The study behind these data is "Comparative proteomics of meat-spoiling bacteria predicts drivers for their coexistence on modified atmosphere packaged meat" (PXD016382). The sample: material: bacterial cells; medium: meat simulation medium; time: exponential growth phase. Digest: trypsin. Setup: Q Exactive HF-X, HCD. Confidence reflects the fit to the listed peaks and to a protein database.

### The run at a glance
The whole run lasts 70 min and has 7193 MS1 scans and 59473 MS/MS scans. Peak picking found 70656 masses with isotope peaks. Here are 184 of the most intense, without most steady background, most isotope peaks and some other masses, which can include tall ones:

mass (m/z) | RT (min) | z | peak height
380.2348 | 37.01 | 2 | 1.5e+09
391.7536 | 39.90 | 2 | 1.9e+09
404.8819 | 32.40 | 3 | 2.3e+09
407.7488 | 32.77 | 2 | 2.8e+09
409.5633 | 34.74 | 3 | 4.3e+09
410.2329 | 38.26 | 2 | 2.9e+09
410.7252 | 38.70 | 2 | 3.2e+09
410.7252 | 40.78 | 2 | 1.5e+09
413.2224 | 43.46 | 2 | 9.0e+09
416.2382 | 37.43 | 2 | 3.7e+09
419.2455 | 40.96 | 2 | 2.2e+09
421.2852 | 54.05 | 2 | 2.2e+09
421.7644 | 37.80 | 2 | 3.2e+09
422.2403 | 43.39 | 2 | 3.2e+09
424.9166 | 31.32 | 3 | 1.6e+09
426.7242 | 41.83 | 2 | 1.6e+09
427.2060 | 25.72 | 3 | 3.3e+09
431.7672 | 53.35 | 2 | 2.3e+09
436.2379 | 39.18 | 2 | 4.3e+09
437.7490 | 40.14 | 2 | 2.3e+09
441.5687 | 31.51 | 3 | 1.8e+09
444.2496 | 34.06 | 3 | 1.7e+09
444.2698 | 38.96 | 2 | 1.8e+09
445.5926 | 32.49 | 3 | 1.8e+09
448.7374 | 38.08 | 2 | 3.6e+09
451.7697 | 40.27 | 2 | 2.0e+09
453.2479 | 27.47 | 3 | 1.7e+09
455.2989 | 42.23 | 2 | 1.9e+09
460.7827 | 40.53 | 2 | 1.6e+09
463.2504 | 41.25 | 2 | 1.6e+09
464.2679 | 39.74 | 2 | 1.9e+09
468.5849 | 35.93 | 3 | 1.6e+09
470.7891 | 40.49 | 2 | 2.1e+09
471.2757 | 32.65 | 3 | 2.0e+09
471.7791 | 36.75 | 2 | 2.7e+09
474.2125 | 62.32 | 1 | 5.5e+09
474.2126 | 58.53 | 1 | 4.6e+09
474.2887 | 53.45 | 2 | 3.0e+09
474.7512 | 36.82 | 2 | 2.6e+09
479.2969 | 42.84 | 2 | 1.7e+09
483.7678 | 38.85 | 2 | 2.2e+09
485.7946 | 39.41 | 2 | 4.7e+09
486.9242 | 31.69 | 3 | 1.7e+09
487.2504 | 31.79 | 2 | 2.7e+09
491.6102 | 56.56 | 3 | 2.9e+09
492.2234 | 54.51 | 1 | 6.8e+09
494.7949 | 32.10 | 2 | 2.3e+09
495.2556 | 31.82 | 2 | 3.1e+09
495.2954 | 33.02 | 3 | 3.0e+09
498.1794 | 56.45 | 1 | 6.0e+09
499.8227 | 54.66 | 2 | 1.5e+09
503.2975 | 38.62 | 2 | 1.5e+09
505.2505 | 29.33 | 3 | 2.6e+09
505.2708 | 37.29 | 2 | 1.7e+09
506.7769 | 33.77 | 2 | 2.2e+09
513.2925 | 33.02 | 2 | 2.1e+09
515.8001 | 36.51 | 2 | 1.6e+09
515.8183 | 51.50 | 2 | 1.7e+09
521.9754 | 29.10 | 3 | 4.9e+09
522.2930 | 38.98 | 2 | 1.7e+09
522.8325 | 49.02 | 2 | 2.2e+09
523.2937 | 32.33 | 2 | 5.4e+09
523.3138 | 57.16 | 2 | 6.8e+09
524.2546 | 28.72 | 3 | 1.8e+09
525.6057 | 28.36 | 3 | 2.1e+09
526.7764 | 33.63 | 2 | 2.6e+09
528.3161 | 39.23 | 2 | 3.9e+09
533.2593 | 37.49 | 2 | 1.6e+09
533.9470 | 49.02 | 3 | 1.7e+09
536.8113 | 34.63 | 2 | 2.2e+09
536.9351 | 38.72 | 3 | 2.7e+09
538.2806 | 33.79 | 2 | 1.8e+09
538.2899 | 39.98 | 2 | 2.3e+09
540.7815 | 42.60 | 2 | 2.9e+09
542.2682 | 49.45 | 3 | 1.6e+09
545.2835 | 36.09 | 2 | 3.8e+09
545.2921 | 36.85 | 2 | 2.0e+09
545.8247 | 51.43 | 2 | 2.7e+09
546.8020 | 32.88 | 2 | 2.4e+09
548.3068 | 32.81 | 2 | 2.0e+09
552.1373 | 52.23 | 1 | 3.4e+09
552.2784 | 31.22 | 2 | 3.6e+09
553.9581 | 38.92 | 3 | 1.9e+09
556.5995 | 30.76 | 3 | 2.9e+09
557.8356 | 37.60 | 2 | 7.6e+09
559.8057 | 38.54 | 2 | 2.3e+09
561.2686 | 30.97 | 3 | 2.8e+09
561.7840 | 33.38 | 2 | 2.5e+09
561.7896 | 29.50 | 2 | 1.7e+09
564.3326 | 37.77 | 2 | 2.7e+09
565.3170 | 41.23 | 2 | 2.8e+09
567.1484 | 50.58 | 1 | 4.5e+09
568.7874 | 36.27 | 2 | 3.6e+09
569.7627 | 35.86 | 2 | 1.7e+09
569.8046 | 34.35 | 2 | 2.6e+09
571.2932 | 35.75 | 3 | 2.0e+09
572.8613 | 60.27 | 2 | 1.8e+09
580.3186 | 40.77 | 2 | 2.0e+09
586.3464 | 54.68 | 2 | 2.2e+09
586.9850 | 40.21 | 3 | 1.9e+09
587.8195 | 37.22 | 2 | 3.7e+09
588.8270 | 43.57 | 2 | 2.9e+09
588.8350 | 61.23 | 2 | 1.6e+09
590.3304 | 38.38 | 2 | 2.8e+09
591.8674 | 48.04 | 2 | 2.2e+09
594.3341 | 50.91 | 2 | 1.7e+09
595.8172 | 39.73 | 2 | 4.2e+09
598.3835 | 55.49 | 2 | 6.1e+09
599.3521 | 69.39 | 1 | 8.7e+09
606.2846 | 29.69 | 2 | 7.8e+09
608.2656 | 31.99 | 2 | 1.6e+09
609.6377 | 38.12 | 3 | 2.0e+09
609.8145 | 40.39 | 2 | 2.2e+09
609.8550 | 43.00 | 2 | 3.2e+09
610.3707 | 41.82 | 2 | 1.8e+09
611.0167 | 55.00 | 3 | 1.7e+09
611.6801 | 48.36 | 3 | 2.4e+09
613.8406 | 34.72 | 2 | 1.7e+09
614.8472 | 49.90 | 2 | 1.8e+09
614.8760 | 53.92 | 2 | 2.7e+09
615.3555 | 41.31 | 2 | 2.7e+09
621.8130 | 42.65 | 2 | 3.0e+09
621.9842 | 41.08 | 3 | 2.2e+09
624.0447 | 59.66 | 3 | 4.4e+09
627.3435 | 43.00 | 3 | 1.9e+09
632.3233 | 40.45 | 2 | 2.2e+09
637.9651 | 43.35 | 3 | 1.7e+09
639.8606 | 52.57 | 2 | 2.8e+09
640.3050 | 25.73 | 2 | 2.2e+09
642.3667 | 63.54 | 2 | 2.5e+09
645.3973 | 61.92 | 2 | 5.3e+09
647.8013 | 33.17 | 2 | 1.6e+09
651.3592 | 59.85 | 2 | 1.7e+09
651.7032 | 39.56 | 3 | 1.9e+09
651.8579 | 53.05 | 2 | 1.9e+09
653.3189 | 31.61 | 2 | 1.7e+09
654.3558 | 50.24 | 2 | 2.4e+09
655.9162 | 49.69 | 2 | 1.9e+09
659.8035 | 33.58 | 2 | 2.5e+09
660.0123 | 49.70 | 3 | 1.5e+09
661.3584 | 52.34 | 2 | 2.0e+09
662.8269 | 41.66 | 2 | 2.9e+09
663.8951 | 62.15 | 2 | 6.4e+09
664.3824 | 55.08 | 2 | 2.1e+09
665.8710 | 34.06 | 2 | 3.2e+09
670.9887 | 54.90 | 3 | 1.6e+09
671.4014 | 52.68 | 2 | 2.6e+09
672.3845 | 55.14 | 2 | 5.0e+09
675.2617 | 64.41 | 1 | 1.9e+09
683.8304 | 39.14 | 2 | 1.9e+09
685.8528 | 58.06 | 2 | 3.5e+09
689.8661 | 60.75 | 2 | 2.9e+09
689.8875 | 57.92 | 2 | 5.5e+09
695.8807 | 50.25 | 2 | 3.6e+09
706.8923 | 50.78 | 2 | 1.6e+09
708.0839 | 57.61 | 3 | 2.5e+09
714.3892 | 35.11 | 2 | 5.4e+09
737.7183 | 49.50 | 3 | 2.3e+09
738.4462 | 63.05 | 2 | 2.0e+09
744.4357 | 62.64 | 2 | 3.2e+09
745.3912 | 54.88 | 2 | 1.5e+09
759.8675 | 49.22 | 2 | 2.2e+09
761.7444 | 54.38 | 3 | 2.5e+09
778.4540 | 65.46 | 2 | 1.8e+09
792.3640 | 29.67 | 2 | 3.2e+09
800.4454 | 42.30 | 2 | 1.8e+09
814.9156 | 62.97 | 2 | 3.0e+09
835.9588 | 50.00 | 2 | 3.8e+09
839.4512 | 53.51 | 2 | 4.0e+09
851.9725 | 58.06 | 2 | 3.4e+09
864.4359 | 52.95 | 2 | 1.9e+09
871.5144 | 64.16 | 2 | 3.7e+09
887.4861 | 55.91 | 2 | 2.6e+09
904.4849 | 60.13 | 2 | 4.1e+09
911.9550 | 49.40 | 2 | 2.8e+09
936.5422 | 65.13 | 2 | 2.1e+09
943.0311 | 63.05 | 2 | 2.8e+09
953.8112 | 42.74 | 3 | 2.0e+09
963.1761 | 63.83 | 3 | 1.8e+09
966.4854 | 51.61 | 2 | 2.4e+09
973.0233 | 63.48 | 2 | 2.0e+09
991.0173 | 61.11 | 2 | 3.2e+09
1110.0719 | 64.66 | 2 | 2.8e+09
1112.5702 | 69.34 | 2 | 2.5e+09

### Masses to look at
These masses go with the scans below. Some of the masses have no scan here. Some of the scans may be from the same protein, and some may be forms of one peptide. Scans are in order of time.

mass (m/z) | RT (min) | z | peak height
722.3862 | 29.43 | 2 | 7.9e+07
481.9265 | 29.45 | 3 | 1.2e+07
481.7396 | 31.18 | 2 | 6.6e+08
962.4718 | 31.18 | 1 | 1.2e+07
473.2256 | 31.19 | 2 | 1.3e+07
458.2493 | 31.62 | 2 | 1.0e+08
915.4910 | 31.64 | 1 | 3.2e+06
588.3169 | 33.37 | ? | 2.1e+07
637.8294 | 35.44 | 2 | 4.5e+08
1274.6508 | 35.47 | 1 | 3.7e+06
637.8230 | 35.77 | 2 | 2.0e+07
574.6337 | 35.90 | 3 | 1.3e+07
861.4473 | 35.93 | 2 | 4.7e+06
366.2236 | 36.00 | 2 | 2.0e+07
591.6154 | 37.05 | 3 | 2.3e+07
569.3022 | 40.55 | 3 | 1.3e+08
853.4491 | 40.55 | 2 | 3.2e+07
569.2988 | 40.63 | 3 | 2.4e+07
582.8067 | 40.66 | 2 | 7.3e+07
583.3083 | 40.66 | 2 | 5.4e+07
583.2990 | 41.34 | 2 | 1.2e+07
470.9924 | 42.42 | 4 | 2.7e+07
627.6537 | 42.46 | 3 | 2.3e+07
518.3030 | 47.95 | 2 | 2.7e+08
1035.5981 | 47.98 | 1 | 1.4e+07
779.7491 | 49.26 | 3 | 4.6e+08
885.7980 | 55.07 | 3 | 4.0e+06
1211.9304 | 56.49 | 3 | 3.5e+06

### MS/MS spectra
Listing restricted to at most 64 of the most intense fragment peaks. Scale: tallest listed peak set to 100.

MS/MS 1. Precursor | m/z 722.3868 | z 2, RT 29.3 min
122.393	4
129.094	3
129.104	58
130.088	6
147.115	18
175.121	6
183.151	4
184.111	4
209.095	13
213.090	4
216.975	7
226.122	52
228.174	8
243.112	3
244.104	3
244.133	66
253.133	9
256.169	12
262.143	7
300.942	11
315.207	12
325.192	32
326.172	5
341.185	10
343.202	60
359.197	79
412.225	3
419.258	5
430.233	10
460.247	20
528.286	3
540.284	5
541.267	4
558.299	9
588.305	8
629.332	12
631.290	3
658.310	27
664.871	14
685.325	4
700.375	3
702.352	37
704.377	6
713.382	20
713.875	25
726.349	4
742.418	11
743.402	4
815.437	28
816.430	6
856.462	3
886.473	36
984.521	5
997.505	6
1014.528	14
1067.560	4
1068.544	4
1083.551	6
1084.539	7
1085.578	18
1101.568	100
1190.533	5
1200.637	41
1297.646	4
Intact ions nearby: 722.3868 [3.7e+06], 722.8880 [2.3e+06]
Rank 1: DKVSQAINQTPDK (almost certain)
Assigned peaks: 1101.568 [y10], 359.197 [y3], 244.133 [b2], 343.202 [b3], 129.104 [y1-H2O], 226.122 [b2-H2O], 1200.637 [y11], 702.352 [y6], 886.473 [y8], 325.192 [b3-H2O], 815.437 [y7], 713.875 [p-NH3++], 460.247 [y4], 713.382 [p-H2O++], 147.115 [y1], 1085.578 [b10], 664.871 [y12++], 1014.528 [y9], 315.207 [a3], 629.332 [b6], 742.418 [b7], 341.185 [y3-H2O], 430.233 [b4], 558.299 [b5], 228.174 [internal KV], 588.305 [y5], 1084.539 [y10-NH3], 262.143 [y2], 1083.551 [y10-H2O], 130.088 [y1-NH3], 997.505 [y9-NH3], 984.521 [b9], 326.172 [b3-NH3], 540.284 [b5-H2O], 1068.544 [b10-NH3], 213.090 [internal PD], 685.325 [y6-NH3], 1067.560 [b10-H2O], 541.267 [b5-NH3], 1297.646 [b12], 856.462 [b8], 412.225 [b4-H2O], 243.112 [internal NQ]

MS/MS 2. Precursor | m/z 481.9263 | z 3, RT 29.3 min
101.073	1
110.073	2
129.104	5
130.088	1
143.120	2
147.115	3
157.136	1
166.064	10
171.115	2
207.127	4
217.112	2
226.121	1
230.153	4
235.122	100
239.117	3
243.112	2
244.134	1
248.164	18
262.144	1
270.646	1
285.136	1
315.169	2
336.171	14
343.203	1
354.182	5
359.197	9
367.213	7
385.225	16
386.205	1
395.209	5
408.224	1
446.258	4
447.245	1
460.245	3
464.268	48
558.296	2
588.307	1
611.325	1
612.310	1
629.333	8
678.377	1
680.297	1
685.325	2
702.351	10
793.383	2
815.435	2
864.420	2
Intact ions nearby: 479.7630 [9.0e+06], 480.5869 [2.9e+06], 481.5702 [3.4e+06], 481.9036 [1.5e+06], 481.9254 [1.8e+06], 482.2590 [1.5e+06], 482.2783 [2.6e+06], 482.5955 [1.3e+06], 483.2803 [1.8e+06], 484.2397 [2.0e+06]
The same neutral mass as scan 1, at another charge and at about the same time. Recurring here: scan 1's b6, y1, y2, y3, y4, y5, y6 and y7.
Rank 1: DKVSQAINQTPDK (almost certain)
Assigned peaks: 702.351 [y6], 359.197 [y3], 629.333 [b6], 129.104 [y1-H2O], 460.245 [y4], 147.115 [y1], 685.325 [y6-NH3], 558.296 [b5], 815.435 [y7], 315.169 [b6++], 611.325 [b6-H2O], 244.134 [b2], 612.310 [b6-NH3], 343.203 [b3], 270.646 [b5-H2O++], 588.307 [y5], 408.224 [y7++], 262.144 [y2], 130.088 [y1-NH3], 226.121 [b2-H2O], 101.073 [Q immonium]

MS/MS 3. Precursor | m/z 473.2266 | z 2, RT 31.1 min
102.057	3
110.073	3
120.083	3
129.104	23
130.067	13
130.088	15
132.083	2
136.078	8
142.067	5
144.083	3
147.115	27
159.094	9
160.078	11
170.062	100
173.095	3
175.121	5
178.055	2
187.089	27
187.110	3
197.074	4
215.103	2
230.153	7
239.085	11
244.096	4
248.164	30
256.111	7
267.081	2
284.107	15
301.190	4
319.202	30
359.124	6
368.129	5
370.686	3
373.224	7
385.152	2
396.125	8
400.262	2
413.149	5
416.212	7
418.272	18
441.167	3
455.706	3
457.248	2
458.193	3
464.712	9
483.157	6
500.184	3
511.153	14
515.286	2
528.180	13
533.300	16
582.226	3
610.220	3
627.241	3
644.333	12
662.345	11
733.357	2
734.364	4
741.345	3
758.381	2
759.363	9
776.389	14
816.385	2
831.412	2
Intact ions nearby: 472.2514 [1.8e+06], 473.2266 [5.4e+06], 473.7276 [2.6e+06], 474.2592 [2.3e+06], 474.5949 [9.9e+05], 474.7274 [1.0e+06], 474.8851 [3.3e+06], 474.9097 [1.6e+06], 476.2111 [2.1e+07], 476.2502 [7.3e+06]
Rank 1: WN[-17.0265]EDVATK (more likely than not)
Assigned peaks: 248.164 [y2], 319.202 [y3], 147.115 [y1], 129.104 [y1-H2O], 418.272 [y4], 533.300 [y5], 284.107 [b2], 130.088 [y1-NH3], 511.153 [b4-NH3], 528.180 [b4], 644.333 [y6-H2O], 662.345 [y6], 759.363 [y7], 464.712 [p-NH3++], 159.094 [W immonium], 396.125 [b3-NH3], 230.153 [y2-H2O], 256.111 [a2], 413.149 [b3], 301.190 [y3-H2O], 741.345 [y7-H2O], 500.184 [a4], 102.057 [E immonium], 610.220 [b5-NH3], 187.110 [internal DV-CO], 173.095 [internal AT], 441.167 [internal N[-17.0265]EDV], 385.152 [a3], 267.081 [b2-NH3], 400.262 [y4-H2O], 515.286 [y5-H2O], 215.103 [internal DV]

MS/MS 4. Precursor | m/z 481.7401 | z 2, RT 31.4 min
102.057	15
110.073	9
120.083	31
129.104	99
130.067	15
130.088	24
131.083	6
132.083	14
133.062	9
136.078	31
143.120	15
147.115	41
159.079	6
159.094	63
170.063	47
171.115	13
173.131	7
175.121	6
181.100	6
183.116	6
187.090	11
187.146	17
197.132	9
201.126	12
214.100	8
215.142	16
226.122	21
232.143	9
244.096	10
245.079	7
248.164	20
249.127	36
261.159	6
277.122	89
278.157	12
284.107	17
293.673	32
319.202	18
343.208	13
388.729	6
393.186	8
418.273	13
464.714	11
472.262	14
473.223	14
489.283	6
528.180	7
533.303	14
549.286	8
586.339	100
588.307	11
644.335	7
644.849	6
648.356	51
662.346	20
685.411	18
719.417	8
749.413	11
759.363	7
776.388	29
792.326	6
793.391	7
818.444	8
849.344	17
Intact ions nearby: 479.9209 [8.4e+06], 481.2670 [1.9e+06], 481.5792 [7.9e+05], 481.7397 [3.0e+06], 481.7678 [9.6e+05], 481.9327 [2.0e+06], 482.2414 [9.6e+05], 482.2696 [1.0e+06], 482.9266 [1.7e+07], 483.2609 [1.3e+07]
Rank 1: WNEDVATK (almost certain)
Assigned peaks: 129.104 [y1-H2O], 159.094 [W immonium], 147.115 [y1], 776.388 [y7], 130.088 [y1-NH3], 248.164 [y2], 662.346 [y6], 319.202 [y3], 284.107 [b2-NH3], 102.057 [E immonium], 533.303 [y5], 473.223 [p-NH3++], 418.273 [y4], 201.126 [y4-NH3++], 759.363 [y7-NH3], 644.335 [y6-H2O], 528.180 [b4-NH3]

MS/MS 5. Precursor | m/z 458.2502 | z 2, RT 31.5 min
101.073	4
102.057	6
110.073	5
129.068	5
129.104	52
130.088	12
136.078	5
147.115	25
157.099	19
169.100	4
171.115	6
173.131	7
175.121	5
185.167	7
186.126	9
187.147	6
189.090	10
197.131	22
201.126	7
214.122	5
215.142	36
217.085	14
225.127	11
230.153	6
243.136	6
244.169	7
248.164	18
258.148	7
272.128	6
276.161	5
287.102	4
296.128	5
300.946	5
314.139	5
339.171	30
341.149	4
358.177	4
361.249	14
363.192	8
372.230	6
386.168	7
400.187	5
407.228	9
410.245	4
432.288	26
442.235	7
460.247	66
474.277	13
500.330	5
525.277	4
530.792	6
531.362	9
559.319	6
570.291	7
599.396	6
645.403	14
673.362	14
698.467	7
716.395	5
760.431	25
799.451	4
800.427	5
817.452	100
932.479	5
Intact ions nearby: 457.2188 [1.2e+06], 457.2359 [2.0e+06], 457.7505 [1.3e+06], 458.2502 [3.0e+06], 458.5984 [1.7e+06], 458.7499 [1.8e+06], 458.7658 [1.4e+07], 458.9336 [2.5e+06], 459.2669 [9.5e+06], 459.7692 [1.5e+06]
Rank 1: EINVPSEK (almost certain)
Assigned peaks: 460.247 [y4], 129.104 [y1-H2O], 215.142 [a2], 339.171 [b3-H2O], 147.115 [y1], 673.362 [y6], 130.088 [y1-NH3], 225.127 [b2-H2O], 363.192 [y3], 442.235 [y4-H2O], 258.148 [y2-H2O], 243.136 [b2], 102.057 [a1], 559.319 [y5], 314.139 [internal PSE], 276.161 [y2], 296.128 [internal PSE-H2O]
Further peaks fit a co-eluting peptide: VGDNVALTK/2 at m/z 458.77, with 157.099 [b2], 248.164 [y2], 272.128 [b3], 361.249 [y3], 432.288 [y4], 645.403 [y6], 760.431 [y7], 817.452 [y8]

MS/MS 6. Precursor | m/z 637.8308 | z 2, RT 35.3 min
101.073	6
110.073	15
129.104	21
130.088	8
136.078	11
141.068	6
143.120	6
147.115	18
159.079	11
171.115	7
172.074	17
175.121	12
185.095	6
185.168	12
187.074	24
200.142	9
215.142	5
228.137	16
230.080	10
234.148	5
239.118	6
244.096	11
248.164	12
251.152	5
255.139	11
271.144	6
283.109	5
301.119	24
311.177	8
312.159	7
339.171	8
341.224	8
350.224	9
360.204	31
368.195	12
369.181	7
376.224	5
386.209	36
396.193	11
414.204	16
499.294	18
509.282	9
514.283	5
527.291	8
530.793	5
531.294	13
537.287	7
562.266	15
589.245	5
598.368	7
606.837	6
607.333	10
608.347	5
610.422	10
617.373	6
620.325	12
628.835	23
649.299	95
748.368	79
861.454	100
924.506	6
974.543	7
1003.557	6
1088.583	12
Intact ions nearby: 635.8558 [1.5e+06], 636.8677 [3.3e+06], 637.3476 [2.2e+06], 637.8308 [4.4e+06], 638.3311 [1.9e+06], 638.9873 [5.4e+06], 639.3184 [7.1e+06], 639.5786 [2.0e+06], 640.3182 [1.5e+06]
Rank 1: GEGGILVSSDGQR (almost certain)
Assigned peaks: 861.454 [y8], 649.299 [y6], 748.368 [y7], 386.209 [a5], 360.204 [y3], 301.119 [b4], 187.074 [b2], 499.294 [a6], 228.137 [internal GGI], 414.204 [b5], 562.266 [y5], 1088.583 [y11], 175.121 [y1], 159.079 [a2], 396.193 [b5-H2O], 244.096 [b3], 509.282 [b6-H2O], 527.291 [b6], 341.224 [internal GGIL], 974.543 [y9], 171.115 [internal GI], 143.120 [internal GI-CO], 101.073 [Q immonium], 608.347 [b7-H2O], 283.109 [b4-H2O]

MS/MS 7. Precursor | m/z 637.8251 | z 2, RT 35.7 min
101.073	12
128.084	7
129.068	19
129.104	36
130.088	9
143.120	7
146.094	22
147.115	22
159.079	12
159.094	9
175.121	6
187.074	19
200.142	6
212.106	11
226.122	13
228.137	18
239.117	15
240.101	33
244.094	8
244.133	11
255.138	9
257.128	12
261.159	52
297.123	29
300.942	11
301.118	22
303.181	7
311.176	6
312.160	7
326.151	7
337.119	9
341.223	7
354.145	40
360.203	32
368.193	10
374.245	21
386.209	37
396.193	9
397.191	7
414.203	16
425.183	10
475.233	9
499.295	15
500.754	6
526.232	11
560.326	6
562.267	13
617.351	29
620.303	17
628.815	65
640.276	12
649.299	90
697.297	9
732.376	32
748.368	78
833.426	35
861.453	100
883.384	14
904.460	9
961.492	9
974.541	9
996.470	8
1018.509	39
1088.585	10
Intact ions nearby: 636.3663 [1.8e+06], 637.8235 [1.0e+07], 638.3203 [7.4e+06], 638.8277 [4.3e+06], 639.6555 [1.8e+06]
Same precursor as scan 6 and at about the same time. The peaks in common include scan 6's y1, y3, y5, y6, y7, y8, y9 and y11.
Rank 1: GEGGILVSSDGQR (highly likely)
Assigned peaks: 861.453 [y8], 649.299 [y6], 748.368 [y7], 386.209 [a5], 360.203 [y3], 301.118 [b4], 187.074 [b2], 228.137 [internal GGI], 414.203 [b5], 562.267 [y5], 159.079 [a2], 101.073 [Q immonium], 1088.585 [y11], 396.193 [b5-H2O], 974.541 [y9], 475.233 [y4], 244.094 [b3], 341.223 [internal GGIL], 303.181 [y2], 175.121 [y1]

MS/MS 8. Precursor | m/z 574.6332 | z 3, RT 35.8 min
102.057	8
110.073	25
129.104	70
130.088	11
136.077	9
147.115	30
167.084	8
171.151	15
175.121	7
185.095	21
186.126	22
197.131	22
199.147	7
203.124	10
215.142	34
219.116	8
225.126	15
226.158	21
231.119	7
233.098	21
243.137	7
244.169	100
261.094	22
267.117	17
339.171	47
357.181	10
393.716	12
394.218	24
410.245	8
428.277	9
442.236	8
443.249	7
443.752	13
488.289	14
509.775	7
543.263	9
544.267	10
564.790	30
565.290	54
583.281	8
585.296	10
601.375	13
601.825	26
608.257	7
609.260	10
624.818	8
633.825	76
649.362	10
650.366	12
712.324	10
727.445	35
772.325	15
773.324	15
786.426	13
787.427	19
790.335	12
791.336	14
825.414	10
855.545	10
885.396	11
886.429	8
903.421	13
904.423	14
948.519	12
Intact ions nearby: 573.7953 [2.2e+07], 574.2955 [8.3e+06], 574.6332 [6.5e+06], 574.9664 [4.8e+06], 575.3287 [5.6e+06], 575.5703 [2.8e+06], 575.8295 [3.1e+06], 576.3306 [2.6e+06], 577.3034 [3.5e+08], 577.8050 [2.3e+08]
Rank 1: EINVPSEKLESTM[+15.9949]TK (almost certain)
Assigned peaks: 633.825 [y11++], 129.104 [y1-H2O], 339.171 [b3-H2O], 215.142 [a2], 147.115 [y1], 601.825 [y11-CH4SO++], 225.126 [b2-H2O], 130.088 [y1-NH3], 585.296 [y10++], 825.414 [y7], 357.181 [b3], 712.324 [y6], 102.057 [a1], 624.818 [y11-H2O++], 442.236 [internal PSEK], 583.281 [y5], 243.137 [b2]

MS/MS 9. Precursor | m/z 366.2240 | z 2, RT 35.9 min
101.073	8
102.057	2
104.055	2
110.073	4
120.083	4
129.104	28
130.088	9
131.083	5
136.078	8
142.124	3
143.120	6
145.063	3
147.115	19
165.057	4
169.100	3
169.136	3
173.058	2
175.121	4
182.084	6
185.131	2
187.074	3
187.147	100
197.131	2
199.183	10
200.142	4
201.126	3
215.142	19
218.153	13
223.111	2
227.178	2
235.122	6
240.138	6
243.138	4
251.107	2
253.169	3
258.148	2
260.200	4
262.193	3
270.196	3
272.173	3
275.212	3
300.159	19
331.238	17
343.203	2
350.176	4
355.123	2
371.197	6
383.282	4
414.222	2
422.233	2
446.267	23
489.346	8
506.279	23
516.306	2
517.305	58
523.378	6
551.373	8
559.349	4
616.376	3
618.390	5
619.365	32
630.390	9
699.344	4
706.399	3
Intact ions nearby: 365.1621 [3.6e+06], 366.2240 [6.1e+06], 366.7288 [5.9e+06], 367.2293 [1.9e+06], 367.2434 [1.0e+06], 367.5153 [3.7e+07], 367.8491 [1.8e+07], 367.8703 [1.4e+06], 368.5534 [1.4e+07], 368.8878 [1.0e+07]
Rank 1: TLADLAK (about even); else TIADLAK (about even)
Assigned peaks for the leading candidate: 187.147 [a2], 517.305 [y5], 129.104 [y1-H2O], 446.267 [y4], 215.142 [b2], 300.159 [internal LAD], 147.115 [y1], 331.238 [y3], 218.153 [y2], 630.390 [y6], 130.088 [y1-NH3], 371.197 [internal ADLA], 200.142 [y2-H2O], 201.126 [y2-NH3], 187.074 [internal AD], 185.131 [internal LA], 197.131 [b2-H2O]

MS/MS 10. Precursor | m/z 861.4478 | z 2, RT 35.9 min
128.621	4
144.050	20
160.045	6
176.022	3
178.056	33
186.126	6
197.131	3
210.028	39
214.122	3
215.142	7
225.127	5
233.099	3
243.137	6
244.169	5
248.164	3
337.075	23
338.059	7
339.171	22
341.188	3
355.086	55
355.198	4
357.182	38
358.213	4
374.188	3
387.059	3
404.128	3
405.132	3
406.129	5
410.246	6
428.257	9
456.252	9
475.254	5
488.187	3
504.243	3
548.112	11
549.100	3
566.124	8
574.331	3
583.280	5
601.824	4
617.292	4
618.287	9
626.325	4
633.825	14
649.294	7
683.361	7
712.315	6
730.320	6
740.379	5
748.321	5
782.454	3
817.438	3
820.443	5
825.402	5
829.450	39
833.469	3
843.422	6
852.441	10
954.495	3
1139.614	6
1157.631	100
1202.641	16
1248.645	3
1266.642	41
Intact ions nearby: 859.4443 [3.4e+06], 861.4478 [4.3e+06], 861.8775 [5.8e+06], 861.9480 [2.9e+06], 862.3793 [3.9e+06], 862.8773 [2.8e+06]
Same neutral mass as scan 8, in a different charge state and at about the same time. Shared peaks include scan 8's b2, b3, y5 and y11++.
Rank 1: EINVPSEKLESTM[+15.9949]TK (almost certain)
Assigned peaks: 1266.642 [y11], 829.450 [p-CH4SO++], 357.182 [b3], 339.171 [b3-H2O], 1202.641 [y11-CH4SO], 633.825 [y11++], 852.441 [p-H2O++], 428.257 [a4], 456.252 [b4], 215.142 [a2], 683.361 [y12++], 243.137 [b2], 1139.614 [b10], 740.379 [y13++], 225.127 [b2-H2O], 583.280 [y5], 601.824 [y11-CH4SO++], 248.164 [y2]

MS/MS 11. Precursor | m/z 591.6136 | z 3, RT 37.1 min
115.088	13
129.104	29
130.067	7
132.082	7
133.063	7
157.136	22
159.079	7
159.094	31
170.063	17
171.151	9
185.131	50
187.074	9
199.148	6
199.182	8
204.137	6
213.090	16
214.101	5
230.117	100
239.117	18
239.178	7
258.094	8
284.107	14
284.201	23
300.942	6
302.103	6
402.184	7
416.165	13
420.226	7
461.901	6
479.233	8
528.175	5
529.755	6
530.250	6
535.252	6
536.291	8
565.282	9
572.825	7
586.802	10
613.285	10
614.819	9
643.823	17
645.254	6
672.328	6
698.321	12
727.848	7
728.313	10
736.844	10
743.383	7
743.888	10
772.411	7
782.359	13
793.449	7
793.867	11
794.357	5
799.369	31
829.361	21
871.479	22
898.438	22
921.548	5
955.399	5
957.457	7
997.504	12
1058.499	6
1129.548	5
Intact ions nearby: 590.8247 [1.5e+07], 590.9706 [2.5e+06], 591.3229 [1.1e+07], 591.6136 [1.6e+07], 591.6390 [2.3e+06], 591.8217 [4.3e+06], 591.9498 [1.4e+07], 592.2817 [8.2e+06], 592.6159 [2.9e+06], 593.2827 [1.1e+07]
Against scan 4, this peptide measures about 810.35 Da heavier. Moved by the same mass: that scan's y1 to 957.457 (y8 here), y2 to 1058.499 (y9 here), y3 to 1129.548 (y10 here).
Rank 1: WNEDVATKTDSMYGR (highly likely)
Assigned peaks: 159.094 [W immonium], 829.361 [y7], 284.107 [b2-NH3], 793.867 [y14++], 613.285 [y5], 728.313 [y6], 736.844 [y13++], 614.819 [y11++], 565.282 [y10++], 479.233 [y8++], 402.184 [a3], 957.457 [y8], 727.848 [y13-H2O++], 529.755 [y9++], 672.328 [y12++], 1058.499 [y9], 1129.548 [y10], 528.175 [b4-NH3]
Further peaks fit a co-eluting peptide: IAVVTYDSASR/2 at m/z 591.32, with 185.131 [b2], 284.201 [b3], 420.226 [y4], 535.252 [y5], 698.321 [y6], 799.369 [y7], 898.438 [y8], 997.504 [y9]

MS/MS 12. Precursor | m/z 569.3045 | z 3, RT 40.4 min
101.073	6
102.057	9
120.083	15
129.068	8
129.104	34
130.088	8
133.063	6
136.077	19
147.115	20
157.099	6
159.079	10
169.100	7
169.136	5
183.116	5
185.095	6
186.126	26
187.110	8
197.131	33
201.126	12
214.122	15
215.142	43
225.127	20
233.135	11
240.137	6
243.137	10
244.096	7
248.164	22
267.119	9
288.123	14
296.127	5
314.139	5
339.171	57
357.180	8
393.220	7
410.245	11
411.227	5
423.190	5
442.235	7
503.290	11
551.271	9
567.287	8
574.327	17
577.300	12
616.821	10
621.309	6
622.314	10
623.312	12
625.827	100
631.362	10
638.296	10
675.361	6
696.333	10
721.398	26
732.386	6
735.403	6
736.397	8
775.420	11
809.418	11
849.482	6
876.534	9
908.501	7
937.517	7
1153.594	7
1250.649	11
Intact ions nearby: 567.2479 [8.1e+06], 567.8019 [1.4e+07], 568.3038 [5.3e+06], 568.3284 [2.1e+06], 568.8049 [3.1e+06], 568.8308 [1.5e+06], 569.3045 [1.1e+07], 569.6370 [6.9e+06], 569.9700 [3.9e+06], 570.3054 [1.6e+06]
Against scan 8, this peptide measures about 15.99 Da lighter. Recurring here: that scan's b2, b3 and y1. Shifted by that mass, divided by the ion's charge: that scan's y5 to 567.287, y6 to 696.333, y7 to 809.418, y10++ to 577.300, y11++ to 625.827.
Rank 1: EINVPSEKLESTMTK (almost certain)
Assigned peaks: 625.827 [y11++], 339.171 [b3-H2O], 215.142 [a2], 129.104 [y1-H2O], 197.131 [internal VP], 186.126 [internal NV-CO], 248.164 [y2], 225.127 [b2-H2O], 147.115 [y1], 214.122 [internal NV], 623.312 [b6-NH3], 577.300 [y10++], 809.418 [y7], 1250.649 [y11], 616.821 [y11-H2O++], 696.333 [y6], 243.137 [b2], 102.057 [a1], 130.088 [y1-NH3], 357.180 [b3], 567.287 [y5], 937.517 [y8], 1153.594 [y10], 442.235 [internal PSEK], 185.095 [internal PS], 157.099 [internal PS-CO], 675.361 [y12++], 732.386 [y13++], 296.127 [internal PSE-H2O], 314.139 [internal PSE], 169.136 [internal VP-CO]

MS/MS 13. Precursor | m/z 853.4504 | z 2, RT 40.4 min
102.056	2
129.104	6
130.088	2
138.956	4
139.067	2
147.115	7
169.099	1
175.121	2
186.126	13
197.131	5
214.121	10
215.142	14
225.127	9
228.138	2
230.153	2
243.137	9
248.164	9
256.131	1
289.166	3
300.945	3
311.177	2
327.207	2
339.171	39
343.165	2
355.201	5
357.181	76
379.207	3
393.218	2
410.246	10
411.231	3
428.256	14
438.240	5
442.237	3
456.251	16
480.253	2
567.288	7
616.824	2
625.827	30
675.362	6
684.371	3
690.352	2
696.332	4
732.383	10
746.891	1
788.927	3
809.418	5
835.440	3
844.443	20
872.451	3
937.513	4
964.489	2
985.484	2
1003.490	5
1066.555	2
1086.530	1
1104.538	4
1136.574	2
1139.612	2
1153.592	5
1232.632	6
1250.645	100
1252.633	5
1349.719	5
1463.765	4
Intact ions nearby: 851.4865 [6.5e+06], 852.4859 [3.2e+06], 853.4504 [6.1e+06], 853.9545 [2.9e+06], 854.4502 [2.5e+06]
Same neutral mass as scan 12, at another charge and at about the same time. The peaks in common include that scan's y6, y7, y8, y10, y11, y11++, y12++ and y13++.
Rank 1: EINVPSEKLESTMTK (almost certain)
Assigned peaks: 1250.645 [y11], 357.181 [b3], 339.171 [b3-H2O], 625.827 [y11++], 844.443 [p-H2O++], 456.251 [b4], 215.142 [a2], 428.256 [a4], 186.126 [internal NV-CO], 732.383 [y13++], 214.121 [internal NV], 243.137 [b2], 248.164 [y2], 225.127 [b2-H2O], 147.115 [y1], 567.288 [y5], 675.362 [y12++], 129.104 [y1-H2O], 1232.632 [y11-H2O], 809.418 [y7], 1153.592 [y10], 1349.719 [y12], 438.240 [b4-H2O], 197.131 [internal VP], 1463.765 [y13], 696.332 [y6], 937.513 [y8], 379.207 [y3], 788.927 [y14++], 442.237 [internal PSEK], 616.824 [y11-H2O++], 130.088 [y1-NH3], 327.207 [internal INV], 311.177 [internal NVP], 228.138 [internal IN], 1066.555 [y9], 1136.574 [y10-NH3], 1139.612 [b10], 480.253 [y4], 102.056 [a1], 230.153 [y2-H2O]

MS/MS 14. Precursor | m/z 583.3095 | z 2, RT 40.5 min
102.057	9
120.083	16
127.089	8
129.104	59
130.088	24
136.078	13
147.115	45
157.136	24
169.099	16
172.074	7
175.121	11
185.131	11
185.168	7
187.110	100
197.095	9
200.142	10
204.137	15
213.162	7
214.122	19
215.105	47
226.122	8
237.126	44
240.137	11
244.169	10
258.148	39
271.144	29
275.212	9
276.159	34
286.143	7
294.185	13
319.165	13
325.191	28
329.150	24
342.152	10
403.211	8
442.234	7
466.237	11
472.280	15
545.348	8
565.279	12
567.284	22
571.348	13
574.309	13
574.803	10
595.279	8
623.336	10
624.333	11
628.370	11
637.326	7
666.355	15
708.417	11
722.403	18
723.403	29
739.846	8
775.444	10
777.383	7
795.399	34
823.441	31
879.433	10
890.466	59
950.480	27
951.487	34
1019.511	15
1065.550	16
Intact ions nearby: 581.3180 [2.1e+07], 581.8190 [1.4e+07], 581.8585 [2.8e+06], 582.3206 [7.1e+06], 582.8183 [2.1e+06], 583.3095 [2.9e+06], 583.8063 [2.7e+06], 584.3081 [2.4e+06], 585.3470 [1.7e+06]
Rank 1: VNGVEVTFDGK via the M+1 peak (almost certain)
Assigned peaks: 187.110 [y2-NH3], 129.104 [y1-H2O], 147.115 [y1], 951.487 [y9], 795.399 [y7], 271.144 [b3], 130.088 [y1-NH3], 567.284 [y5], 214.122 [b2], 120.083 [F immonium], 666.355 [y6], 204.137 [y2], 319.165 [y3], 466.237 [y4], 102.057 [E immonium], 197.095 [b2-NH3], 777.383 [y7-H2O], 286.143 [internal GVE]

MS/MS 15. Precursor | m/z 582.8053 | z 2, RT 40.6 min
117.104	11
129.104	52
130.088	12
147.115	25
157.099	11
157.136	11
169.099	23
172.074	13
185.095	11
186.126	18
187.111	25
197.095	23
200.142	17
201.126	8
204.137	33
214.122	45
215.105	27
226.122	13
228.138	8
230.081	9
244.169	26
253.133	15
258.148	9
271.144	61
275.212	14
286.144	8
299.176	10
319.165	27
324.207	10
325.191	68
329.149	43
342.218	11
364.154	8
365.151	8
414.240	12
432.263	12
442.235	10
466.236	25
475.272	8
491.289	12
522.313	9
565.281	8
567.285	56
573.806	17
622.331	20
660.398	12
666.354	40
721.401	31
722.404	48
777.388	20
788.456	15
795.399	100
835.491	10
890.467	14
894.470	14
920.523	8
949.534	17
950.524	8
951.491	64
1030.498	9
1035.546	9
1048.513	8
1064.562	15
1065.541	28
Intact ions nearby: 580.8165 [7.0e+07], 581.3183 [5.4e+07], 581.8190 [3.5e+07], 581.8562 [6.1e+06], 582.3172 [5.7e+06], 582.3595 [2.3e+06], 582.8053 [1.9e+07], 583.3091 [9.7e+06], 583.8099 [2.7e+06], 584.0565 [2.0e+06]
Rank 1: VNGVEVTFDGK (almost certain)
Assigned peaks: 795.399 [y7], 951.491 [y9], 271.144 [b3], 567.285 [y5], 129.104 [y1-H2O], 214.122 [b2], 666.354 [y6], 204.137 [y2], 1065.541 [y10], 319.165 [y3], 466.236 [y4], 187.111 [y2-NH3], 147.115 [y1], 197.095 [b2-NH3], 777.388 [y7-H2O], 186.126 [a2], 573.806 [p-H2O++], 253.133 [b3-H2O], 894.470 [y8], 172.074 [internal NG], 130.088 [y1-NH3], 157.099 [internal GV], 364.154 [internal TFD], 286.144 [internal GVE], 1048.513 [y10-NH3], 201.126 [internal VT]

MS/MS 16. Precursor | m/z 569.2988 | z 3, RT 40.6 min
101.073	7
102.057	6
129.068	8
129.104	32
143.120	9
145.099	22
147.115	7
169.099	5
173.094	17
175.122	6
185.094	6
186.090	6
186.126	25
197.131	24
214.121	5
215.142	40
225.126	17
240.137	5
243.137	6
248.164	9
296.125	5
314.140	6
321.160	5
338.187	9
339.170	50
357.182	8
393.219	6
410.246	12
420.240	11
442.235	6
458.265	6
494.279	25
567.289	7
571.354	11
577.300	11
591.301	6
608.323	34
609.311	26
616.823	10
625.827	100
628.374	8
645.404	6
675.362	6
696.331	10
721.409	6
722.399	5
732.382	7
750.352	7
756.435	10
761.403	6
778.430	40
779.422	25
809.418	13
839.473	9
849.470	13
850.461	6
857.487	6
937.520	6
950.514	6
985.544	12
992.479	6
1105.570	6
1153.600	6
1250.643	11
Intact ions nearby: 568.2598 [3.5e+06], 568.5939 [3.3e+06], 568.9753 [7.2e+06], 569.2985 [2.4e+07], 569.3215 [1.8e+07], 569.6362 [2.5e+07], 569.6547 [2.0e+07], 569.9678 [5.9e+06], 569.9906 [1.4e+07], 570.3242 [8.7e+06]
Same neutral mass as scan 13, in a different charge state and at about the same time. Shared peaks include scan 13's y6, y7, y8, y10, y11, y11++, y12++ and y13++.
Rank 1: EINVPSEKLESTMTK (highly likely)
Assigned peaks: 625.827 [y11++], 339.170 [b3-H2O], 215.142 [a2], 129.104 [y1-H2O], 225.126 [b2-H2O], 809.418 [y7], 577.300 [y10++], 1250.643 [y11], 696.331 [y6], 616.823 [y11-H2O++], 248.164 [y2], 357.182 [b3], 567.289 [y5], 147.115 [y1], 732.382 [y13++], 675.362 [y12++], 102.057 [a1], 1153.600 [y10], 442.235 [internal PSEK], 937.520 [y8], 243.137 [b2], 314.140 [internal PSE]
Further peaks fit a co-eluting peptide: KLSEIGQTAGLNGVYR/3 at m/z 569.32, with 175.122 [y1], 338.187 [y2], 458.265 [b4], 494.279 [y4], 571.354 [b5], 608.323 [y5], 628.374 [b6], 721.409 [y6], 756.435 [b7], 778.430 [y7], 849.470 [y8], 857.487 [b8], 950.514 [y9], 985.544 [b10]

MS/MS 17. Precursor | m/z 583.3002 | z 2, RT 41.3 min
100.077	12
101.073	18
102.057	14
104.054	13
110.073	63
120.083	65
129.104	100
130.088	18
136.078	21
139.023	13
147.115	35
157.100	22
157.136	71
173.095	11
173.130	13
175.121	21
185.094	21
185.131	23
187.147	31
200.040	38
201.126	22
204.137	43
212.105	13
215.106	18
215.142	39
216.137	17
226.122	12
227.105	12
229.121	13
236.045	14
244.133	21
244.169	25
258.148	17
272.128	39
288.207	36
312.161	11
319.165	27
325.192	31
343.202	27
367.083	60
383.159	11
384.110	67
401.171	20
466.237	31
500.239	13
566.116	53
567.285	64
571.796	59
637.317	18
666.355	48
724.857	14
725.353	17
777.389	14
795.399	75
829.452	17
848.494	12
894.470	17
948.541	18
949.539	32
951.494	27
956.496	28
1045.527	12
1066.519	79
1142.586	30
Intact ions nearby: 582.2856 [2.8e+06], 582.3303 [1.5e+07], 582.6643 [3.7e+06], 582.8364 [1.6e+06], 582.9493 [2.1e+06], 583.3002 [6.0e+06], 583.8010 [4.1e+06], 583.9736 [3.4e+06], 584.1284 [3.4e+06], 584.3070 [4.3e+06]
Relative to scan 15, this peptide measures about 0.99 Da heavier. The peaks in common include scan 15's y2, y3, y4, y5, y6, y7, y8 and y9. Moved by the same mass: scan 15's b2 to 215.106, b3 to 272.128, y10 to 1066.519.
Rank 1: VN[+0.9840]GVEVTFDGK (almost certain)
Assigned peaks: 129.104 [y1-H2O], 1066.519 [y10], 795.399 [y7], 120.083 [F immonium], 567.285 [y5], 666.355 [y6], 204.137 [y2], 272.128 [b3], 147.115 [y1], 466.237 [y4], 319.165 [y3], 951.494 [y9], 244.133 [a3], 401.171 [internal N[+0.9840]GVE], 215.106 [b2], 130.088 [y1-NH3], 894.470 [y8], 102.057 [E immonium], 777.389 [y7-H2O], 500.239 [b5]

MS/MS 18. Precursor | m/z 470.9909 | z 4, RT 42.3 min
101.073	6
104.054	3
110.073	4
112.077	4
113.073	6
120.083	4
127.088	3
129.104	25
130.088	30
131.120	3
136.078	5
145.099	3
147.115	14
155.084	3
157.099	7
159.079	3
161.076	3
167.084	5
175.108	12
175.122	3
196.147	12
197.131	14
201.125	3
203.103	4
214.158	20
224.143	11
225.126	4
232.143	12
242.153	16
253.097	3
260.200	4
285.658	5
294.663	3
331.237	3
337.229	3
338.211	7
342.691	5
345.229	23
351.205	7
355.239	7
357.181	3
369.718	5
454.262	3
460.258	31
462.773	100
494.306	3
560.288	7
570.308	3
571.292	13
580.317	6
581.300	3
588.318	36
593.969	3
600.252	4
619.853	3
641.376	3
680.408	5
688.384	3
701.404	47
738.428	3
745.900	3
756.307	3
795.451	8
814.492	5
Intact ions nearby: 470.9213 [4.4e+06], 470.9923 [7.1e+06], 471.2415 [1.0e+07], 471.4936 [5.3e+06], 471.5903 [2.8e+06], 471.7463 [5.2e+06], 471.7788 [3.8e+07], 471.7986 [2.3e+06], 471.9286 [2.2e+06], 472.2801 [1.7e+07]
Rank 1: TTGMDHDLSKGPFYAIK (almost certain)
Assigned peaks: 130.088 [y1-NH3], 129.104 [y1-H2O], 147.115 [y1], 175.108 [a2], 795.451 [y7], 560.288 [y15+++], 136.078 [Y immonium], 369.718 [y6++], 203.103 [b2], 260.200 [y2], 120.083 [F immonium], 110.073 [H immonium], 593.969 [y16+++], 738.428 [y6], 745.900 [y13++], 494.306 [y4], 641.376 [y5], 331.237 [y3], 104.054 [M immonium], 688.384 [y12++], 619.853 [y11++]
Further peaks fit a co-eluting peptide: QLLQDLGR/2 at m/z 471.78, with 175.122 [y1], 232.143 [y2], 242.153 [b2], 345.229 [y3], 355.239 [b3], 460.258 [y4], 588.318 [y5], 701.404 [y6], 814.492 [y7]

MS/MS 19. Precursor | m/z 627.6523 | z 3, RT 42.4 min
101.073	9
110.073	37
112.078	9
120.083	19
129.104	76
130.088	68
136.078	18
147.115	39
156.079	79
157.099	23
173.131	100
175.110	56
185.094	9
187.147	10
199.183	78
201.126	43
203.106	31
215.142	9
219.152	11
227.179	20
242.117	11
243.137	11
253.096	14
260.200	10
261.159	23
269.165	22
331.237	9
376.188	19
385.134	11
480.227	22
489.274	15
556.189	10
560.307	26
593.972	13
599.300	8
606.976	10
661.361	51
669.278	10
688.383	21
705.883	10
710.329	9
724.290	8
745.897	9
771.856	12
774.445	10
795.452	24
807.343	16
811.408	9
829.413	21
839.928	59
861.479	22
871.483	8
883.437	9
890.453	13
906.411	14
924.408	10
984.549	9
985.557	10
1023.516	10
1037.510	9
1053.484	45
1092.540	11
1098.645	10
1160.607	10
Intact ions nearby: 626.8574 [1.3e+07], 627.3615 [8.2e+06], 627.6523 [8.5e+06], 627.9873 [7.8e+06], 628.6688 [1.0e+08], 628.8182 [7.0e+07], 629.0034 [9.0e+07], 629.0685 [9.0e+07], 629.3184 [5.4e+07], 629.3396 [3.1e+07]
Same neutral mass as scan 18, in a different charge state and at about the same time. Shared peaks include scan 18's b2, y1, y2, y3, y7, y12++, y13++ and y16+++.
Rank 1: TTGMDHDLSKGPFYAIK (almost certain)
Assigned peaks: 129.104 [y1-H2O], 130.088 [y1-NH3], 839.928 [y15++], 175.110 [a2], 147.115 [y1], 110.073 [H immonium], 203.106 [b2], 795.452 [y7], 688.383 [y12++], 120.083 [F immonium], 136.078 [Y immonium], 593.972 [y16+++], 890.453 [y16++], 242.117 [b3-H2O], 260.200 [y2], 745.897 [y13++], 185.094 [b2-H2O], 331.237 [y3]

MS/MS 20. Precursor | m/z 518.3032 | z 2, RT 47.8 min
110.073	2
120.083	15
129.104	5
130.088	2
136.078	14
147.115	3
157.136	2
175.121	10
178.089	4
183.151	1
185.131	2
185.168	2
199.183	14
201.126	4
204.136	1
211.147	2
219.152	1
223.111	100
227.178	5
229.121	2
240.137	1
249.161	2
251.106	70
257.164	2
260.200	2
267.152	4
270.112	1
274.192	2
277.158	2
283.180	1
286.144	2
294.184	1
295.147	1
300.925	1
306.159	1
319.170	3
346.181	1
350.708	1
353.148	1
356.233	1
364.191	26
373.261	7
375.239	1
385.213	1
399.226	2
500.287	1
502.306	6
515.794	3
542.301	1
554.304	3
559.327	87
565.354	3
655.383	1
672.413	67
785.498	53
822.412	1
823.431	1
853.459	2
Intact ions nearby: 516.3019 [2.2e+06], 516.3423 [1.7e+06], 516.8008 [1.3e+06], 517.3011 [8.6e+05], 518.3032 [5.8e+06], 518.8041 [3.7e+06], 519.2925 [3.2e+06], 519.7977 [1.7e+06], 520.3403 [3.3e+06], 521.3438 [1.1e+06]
Rank 1: SYLIGEVVR (almost certain)
Assigned peaks: 223.111 [a2], 559.327 [y5], 251.106 [b2], 672.413 [y6], 785.498 [y7], 364.191 [b3], 136.078 [Y immonium], 199.183 [internal LI-CO], 175.121 [y1], 373.261 [y3], 502.306 [y4], 227.178 [internal LI], 201.126 [internal EV-CO], 257.164 [y2-NH3], 274.192 [y2], 249.161 [internal YL-CO], 286.144 [internal GEV], 277.158 [internal YL], 399.226 [internal IGEV], 229.121 [internal EV], 542.301 [y5-NH3], 346.181 [b3-H2O], 655.383 [y6-NH3], 385.213 [internal GEVV], 356.233 [y3-NH3]

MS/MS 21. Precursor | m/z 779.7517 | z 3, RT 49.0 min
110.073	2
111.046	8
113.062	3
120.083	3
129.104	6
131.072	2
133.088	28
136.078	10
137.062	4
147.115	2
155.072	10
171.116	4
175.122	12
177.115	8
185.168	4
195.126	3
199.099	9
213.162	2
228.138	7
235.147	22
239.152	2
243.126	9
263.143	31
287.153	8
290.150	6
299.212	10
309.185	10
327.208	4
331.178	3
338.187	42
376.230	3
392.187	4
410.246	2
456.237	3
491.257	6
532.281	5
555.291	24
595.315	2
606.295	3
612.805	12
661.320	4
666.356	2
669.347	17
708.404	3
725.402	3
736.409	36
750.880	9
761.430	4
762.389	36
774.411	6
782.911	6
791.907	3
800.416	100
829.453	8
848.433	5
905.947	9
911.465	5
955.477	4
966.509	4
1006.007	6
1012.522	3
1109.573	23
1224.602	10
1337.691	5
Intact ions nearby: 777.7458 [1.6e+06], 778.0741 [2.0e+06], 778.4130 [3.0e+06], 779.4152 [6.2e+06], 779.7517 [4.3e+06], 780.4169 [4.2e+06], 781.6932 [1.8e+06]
Rank 1: LGGVTVDMN[+0.9840]EIQIHPTVQQEK (highly likely); else LGGVTVDMNEIQ[+0.9840]IHPTVQQEK (less likely)
Assigned peaks for the leading candidate: 299.212 [a4], 905.947 [y15++], 829.453 [y7], 228.138 [b3], 129.104 [y1-H2O], 782.911 [y13++], 1006.007 [y17++], 848.433 [y14++], 532.281 [y4], 966.509 [y8], 955.477 [y16++], 171.116 [b2], 327.208 [b4], 725.402 [y12++], 110.073 [H immonium], 147.115 [y1], 410.246 [b5-H2O]

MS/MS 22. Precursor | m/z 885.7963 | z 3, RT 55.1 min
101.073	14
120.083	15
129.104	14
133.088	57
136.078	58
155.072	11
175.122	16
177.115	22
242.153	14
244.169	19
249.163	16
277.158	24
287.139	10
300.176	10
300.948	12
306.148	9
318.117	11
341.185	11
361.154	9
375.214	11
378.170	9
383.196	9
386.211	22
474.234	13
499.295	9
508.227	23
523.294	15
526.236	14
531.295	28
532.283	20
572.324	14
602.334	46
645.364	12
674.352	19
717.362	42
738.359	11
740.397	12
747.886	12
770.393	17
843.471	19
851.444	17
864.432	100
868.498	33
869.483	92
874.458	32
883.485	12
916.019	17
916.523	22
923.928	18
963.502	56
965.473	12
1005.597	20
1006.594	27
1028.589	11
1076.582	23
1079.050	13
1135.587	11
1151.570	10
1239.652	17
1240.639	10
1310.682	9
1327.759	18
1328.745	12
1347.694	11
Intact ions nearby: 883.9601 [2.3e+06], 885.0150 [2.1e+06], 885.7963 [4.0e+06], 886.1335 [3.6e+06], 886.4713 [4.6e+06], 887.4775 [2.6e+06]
Rank 1: VSQAINQTPDKYAYLVFDAGVAER (highly likely)
Assigned peaks: 864.432 [y8], 136.078 [Y immonium], 963.502 [y9], 602.334 [y6], 717.362 [y7], 531.295 [y5], 1076.582 [y10], 386.211 [b4], 1239.652 [y11], 175.122 [y1], 120.083 [F immonium], 101.073 [Q immonium], 1079.050 [y19++], 738.359 [internal PDKYAY], 341.185 [internal PDK], 1135.587 [y20++], 287.139 [y2-NH3], 1310.682 [y12], 499.295 [b5]

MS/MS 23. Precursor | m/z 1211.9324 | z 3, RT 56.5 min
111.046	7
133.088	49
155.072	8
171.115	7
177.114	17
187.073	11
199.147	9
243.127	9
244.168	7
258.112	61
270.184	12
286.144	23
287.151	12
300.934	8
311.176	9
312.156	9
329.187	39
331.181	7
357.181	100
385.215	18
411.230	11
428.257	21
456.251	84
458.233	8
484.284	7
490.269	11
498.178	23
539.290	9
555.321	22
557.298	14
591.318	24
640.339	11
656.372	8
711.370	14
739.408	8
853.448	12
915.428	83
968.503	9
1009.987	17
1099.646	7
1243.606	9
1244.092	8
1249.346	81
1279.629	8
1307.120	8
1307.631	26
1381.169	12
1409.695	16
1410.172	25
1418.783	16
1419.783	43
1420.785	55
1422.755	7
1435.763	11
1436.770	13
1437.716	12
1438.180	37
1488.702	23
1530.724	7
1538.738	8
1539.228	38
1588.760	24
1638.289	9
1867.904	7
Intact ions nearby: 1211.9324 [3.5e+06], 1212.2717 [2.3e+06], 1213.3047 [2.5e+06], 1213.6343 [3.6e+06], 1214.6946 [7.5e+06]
Rank 1: ADAVVVTTGGFGANMEMISETN[+0.9840]PELKDYVTTNQK via the M+2 peak (about even); else ADAVVVTTGGFGAN[+0.9840]MEMISETNPELKDYVTTNQK via the M+2 peak (less likely)
Assigned peaks for the leading candidate: 357.181 [b4], 456.251 [b5], 258.112 [b3], 329.187 [a4], 1539.228 [y28++], 1438.180 [y26++], 1307.631 [y23++], 591.318 [y5], 1588.760 [y29++], 1488.702 [y27++], 286.144 [internal DAV], 555.321 [b6], 428.257 [a5], 385.215 [internal DAVV], 1436.770 [y12 M+1], 853.448 [y7], 1381.169 [y24++], 270.184 [internal AVV], 1435.763 [y12], 490.269 [y4], 187.073 [b2], 1638.289 [y30++], 1243.606 [b14-NH3], 739.408 [b8-H2O], 656.372 [b7], 1530.724 [y28-NH3++], 1867.904 [y16]

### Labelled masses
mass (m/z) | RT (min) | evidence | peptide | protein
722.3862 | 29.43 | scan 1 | DKVSQAINQTPDK | Flavocytochrome c (A0A5F0MG62)
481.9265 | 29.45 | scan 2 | DKVSQAINQTPDK | Flavocytochrome c (A0A5F0MG62)
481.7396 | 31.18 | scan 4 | WNEDVATK | Flavocytochrome c (A0A5F0MG62)
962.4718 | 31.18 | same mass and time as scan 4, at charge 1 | WNEDVATK | Flavocytochrome c (A0A5F0MG62)
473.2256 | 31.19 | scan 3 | WN[-17.0265]EDVATK (uncertain) | Flavocytochrome c (A0A5F0MG62), if the peptide is right
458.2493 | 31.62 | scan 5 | EINVPSEK | Flavocytochrome c (A0A5F0MG62)
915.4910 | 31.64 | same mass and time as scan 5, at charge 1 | EINVPSEK | Flavocytochrome c (A0A5F0MG62)
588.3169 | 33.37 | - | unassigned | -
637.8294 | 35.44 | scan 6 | GEGGILVSSDGQR | Flavocytochrome c (A0A5F0MG62)
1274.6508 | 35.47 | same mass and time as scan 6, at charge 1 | GEGGILVSSDGQR | Flavocytochrome c (A0A5F0MG62)
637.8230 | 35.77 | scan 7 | GEGGILVSSDGQR | Flavocytochrome c (A0A5F0MG62)
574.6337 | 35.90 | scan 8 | EINVPSEKLESTM[+15.9949]TK | Flavocytochrome c (A0A5F0MG62)
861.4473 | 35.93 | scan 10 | EINVPSEKLESTM[+15.9949]TK | Flavocytochrome c (A0A5F0MG62)
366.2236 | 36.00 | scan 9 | TLADLAK (I or L uncertain) | Flavocytochrome c (A0A5F0MG62)
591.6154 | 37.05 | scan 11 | WNEDVATKTDSMYGR | Flavocytochrome c (A0A5F0MG62)
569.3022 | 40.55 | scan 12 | EINVPSEKLESTMTK | Flavocytochrome c (A0A5F0MG62)
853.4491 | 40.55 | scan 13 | EINVPSEKLESTMTK | Flavocytochrome c (A0A5F0MG62)
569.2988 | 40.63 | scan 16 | EINVPSEKLESTMTK | Flavocytochrome c (A0A5F0MG62)
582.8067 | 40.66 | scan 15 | VNGVEVTFDGK | Flavocytochrome c (A0A5F0MG62)
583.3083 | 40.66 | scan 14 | VNGVEVTFDGK via the M+1 peak | Flavocytochrome c (A0A5F0MG62)
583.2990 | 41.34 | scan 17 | VN[+0.9840]GVEVTFDGK | Flavocytochrome c (A0A5F0MG62)
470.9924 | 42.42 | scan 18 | TTGMDHDLSKGPFYAIK | Flavocytochrome c (A0A5F0MG62)
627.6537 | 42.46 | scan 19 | TTGMDHDLSKGPFYAIK | Flavocytochrome c (A0A5F0MG62)
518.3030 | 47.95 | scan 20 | SYLIGEVVR | Flavocytochrome c (A0A5F0MG62)
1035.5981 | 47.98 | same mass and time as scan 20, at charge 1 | SYLIGEVVR | Flavocytochrome c (A0A5F0MG62)
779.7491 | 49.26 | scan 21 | LGGVTVDMN[+0.9840]EIQIHPTVQQEK | Flavocytochrome c (A0A5F0MG62)
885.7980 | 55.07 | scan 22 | VSQAINQTPDKYAYLVFDAGVAER | Flavocytochrome c (A0A5F0MG62)
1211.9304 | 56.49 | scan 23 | ADAVVVTTGGFGANMEMISETN[+0.9840]PELKDYVTTNQK via the M+2 peak (uncertain) | Flavocytochrome c (A0A5F0MG62)

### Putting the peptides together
- Scans 1, 2, 4, 5, 6, 7, 8, 9, 10, 11, 12, 13, 14, 15, 16, 17, 18, 19, 20, 21, 22 and 23: 13 peptides of Flavocytochrome c (CKN69_03050, A0A5F0MG62). These scans cover residues 224-234, 241-274, 287-329, 338-363 and 381-434 of its 508 residues. Scan 3 may belong here too.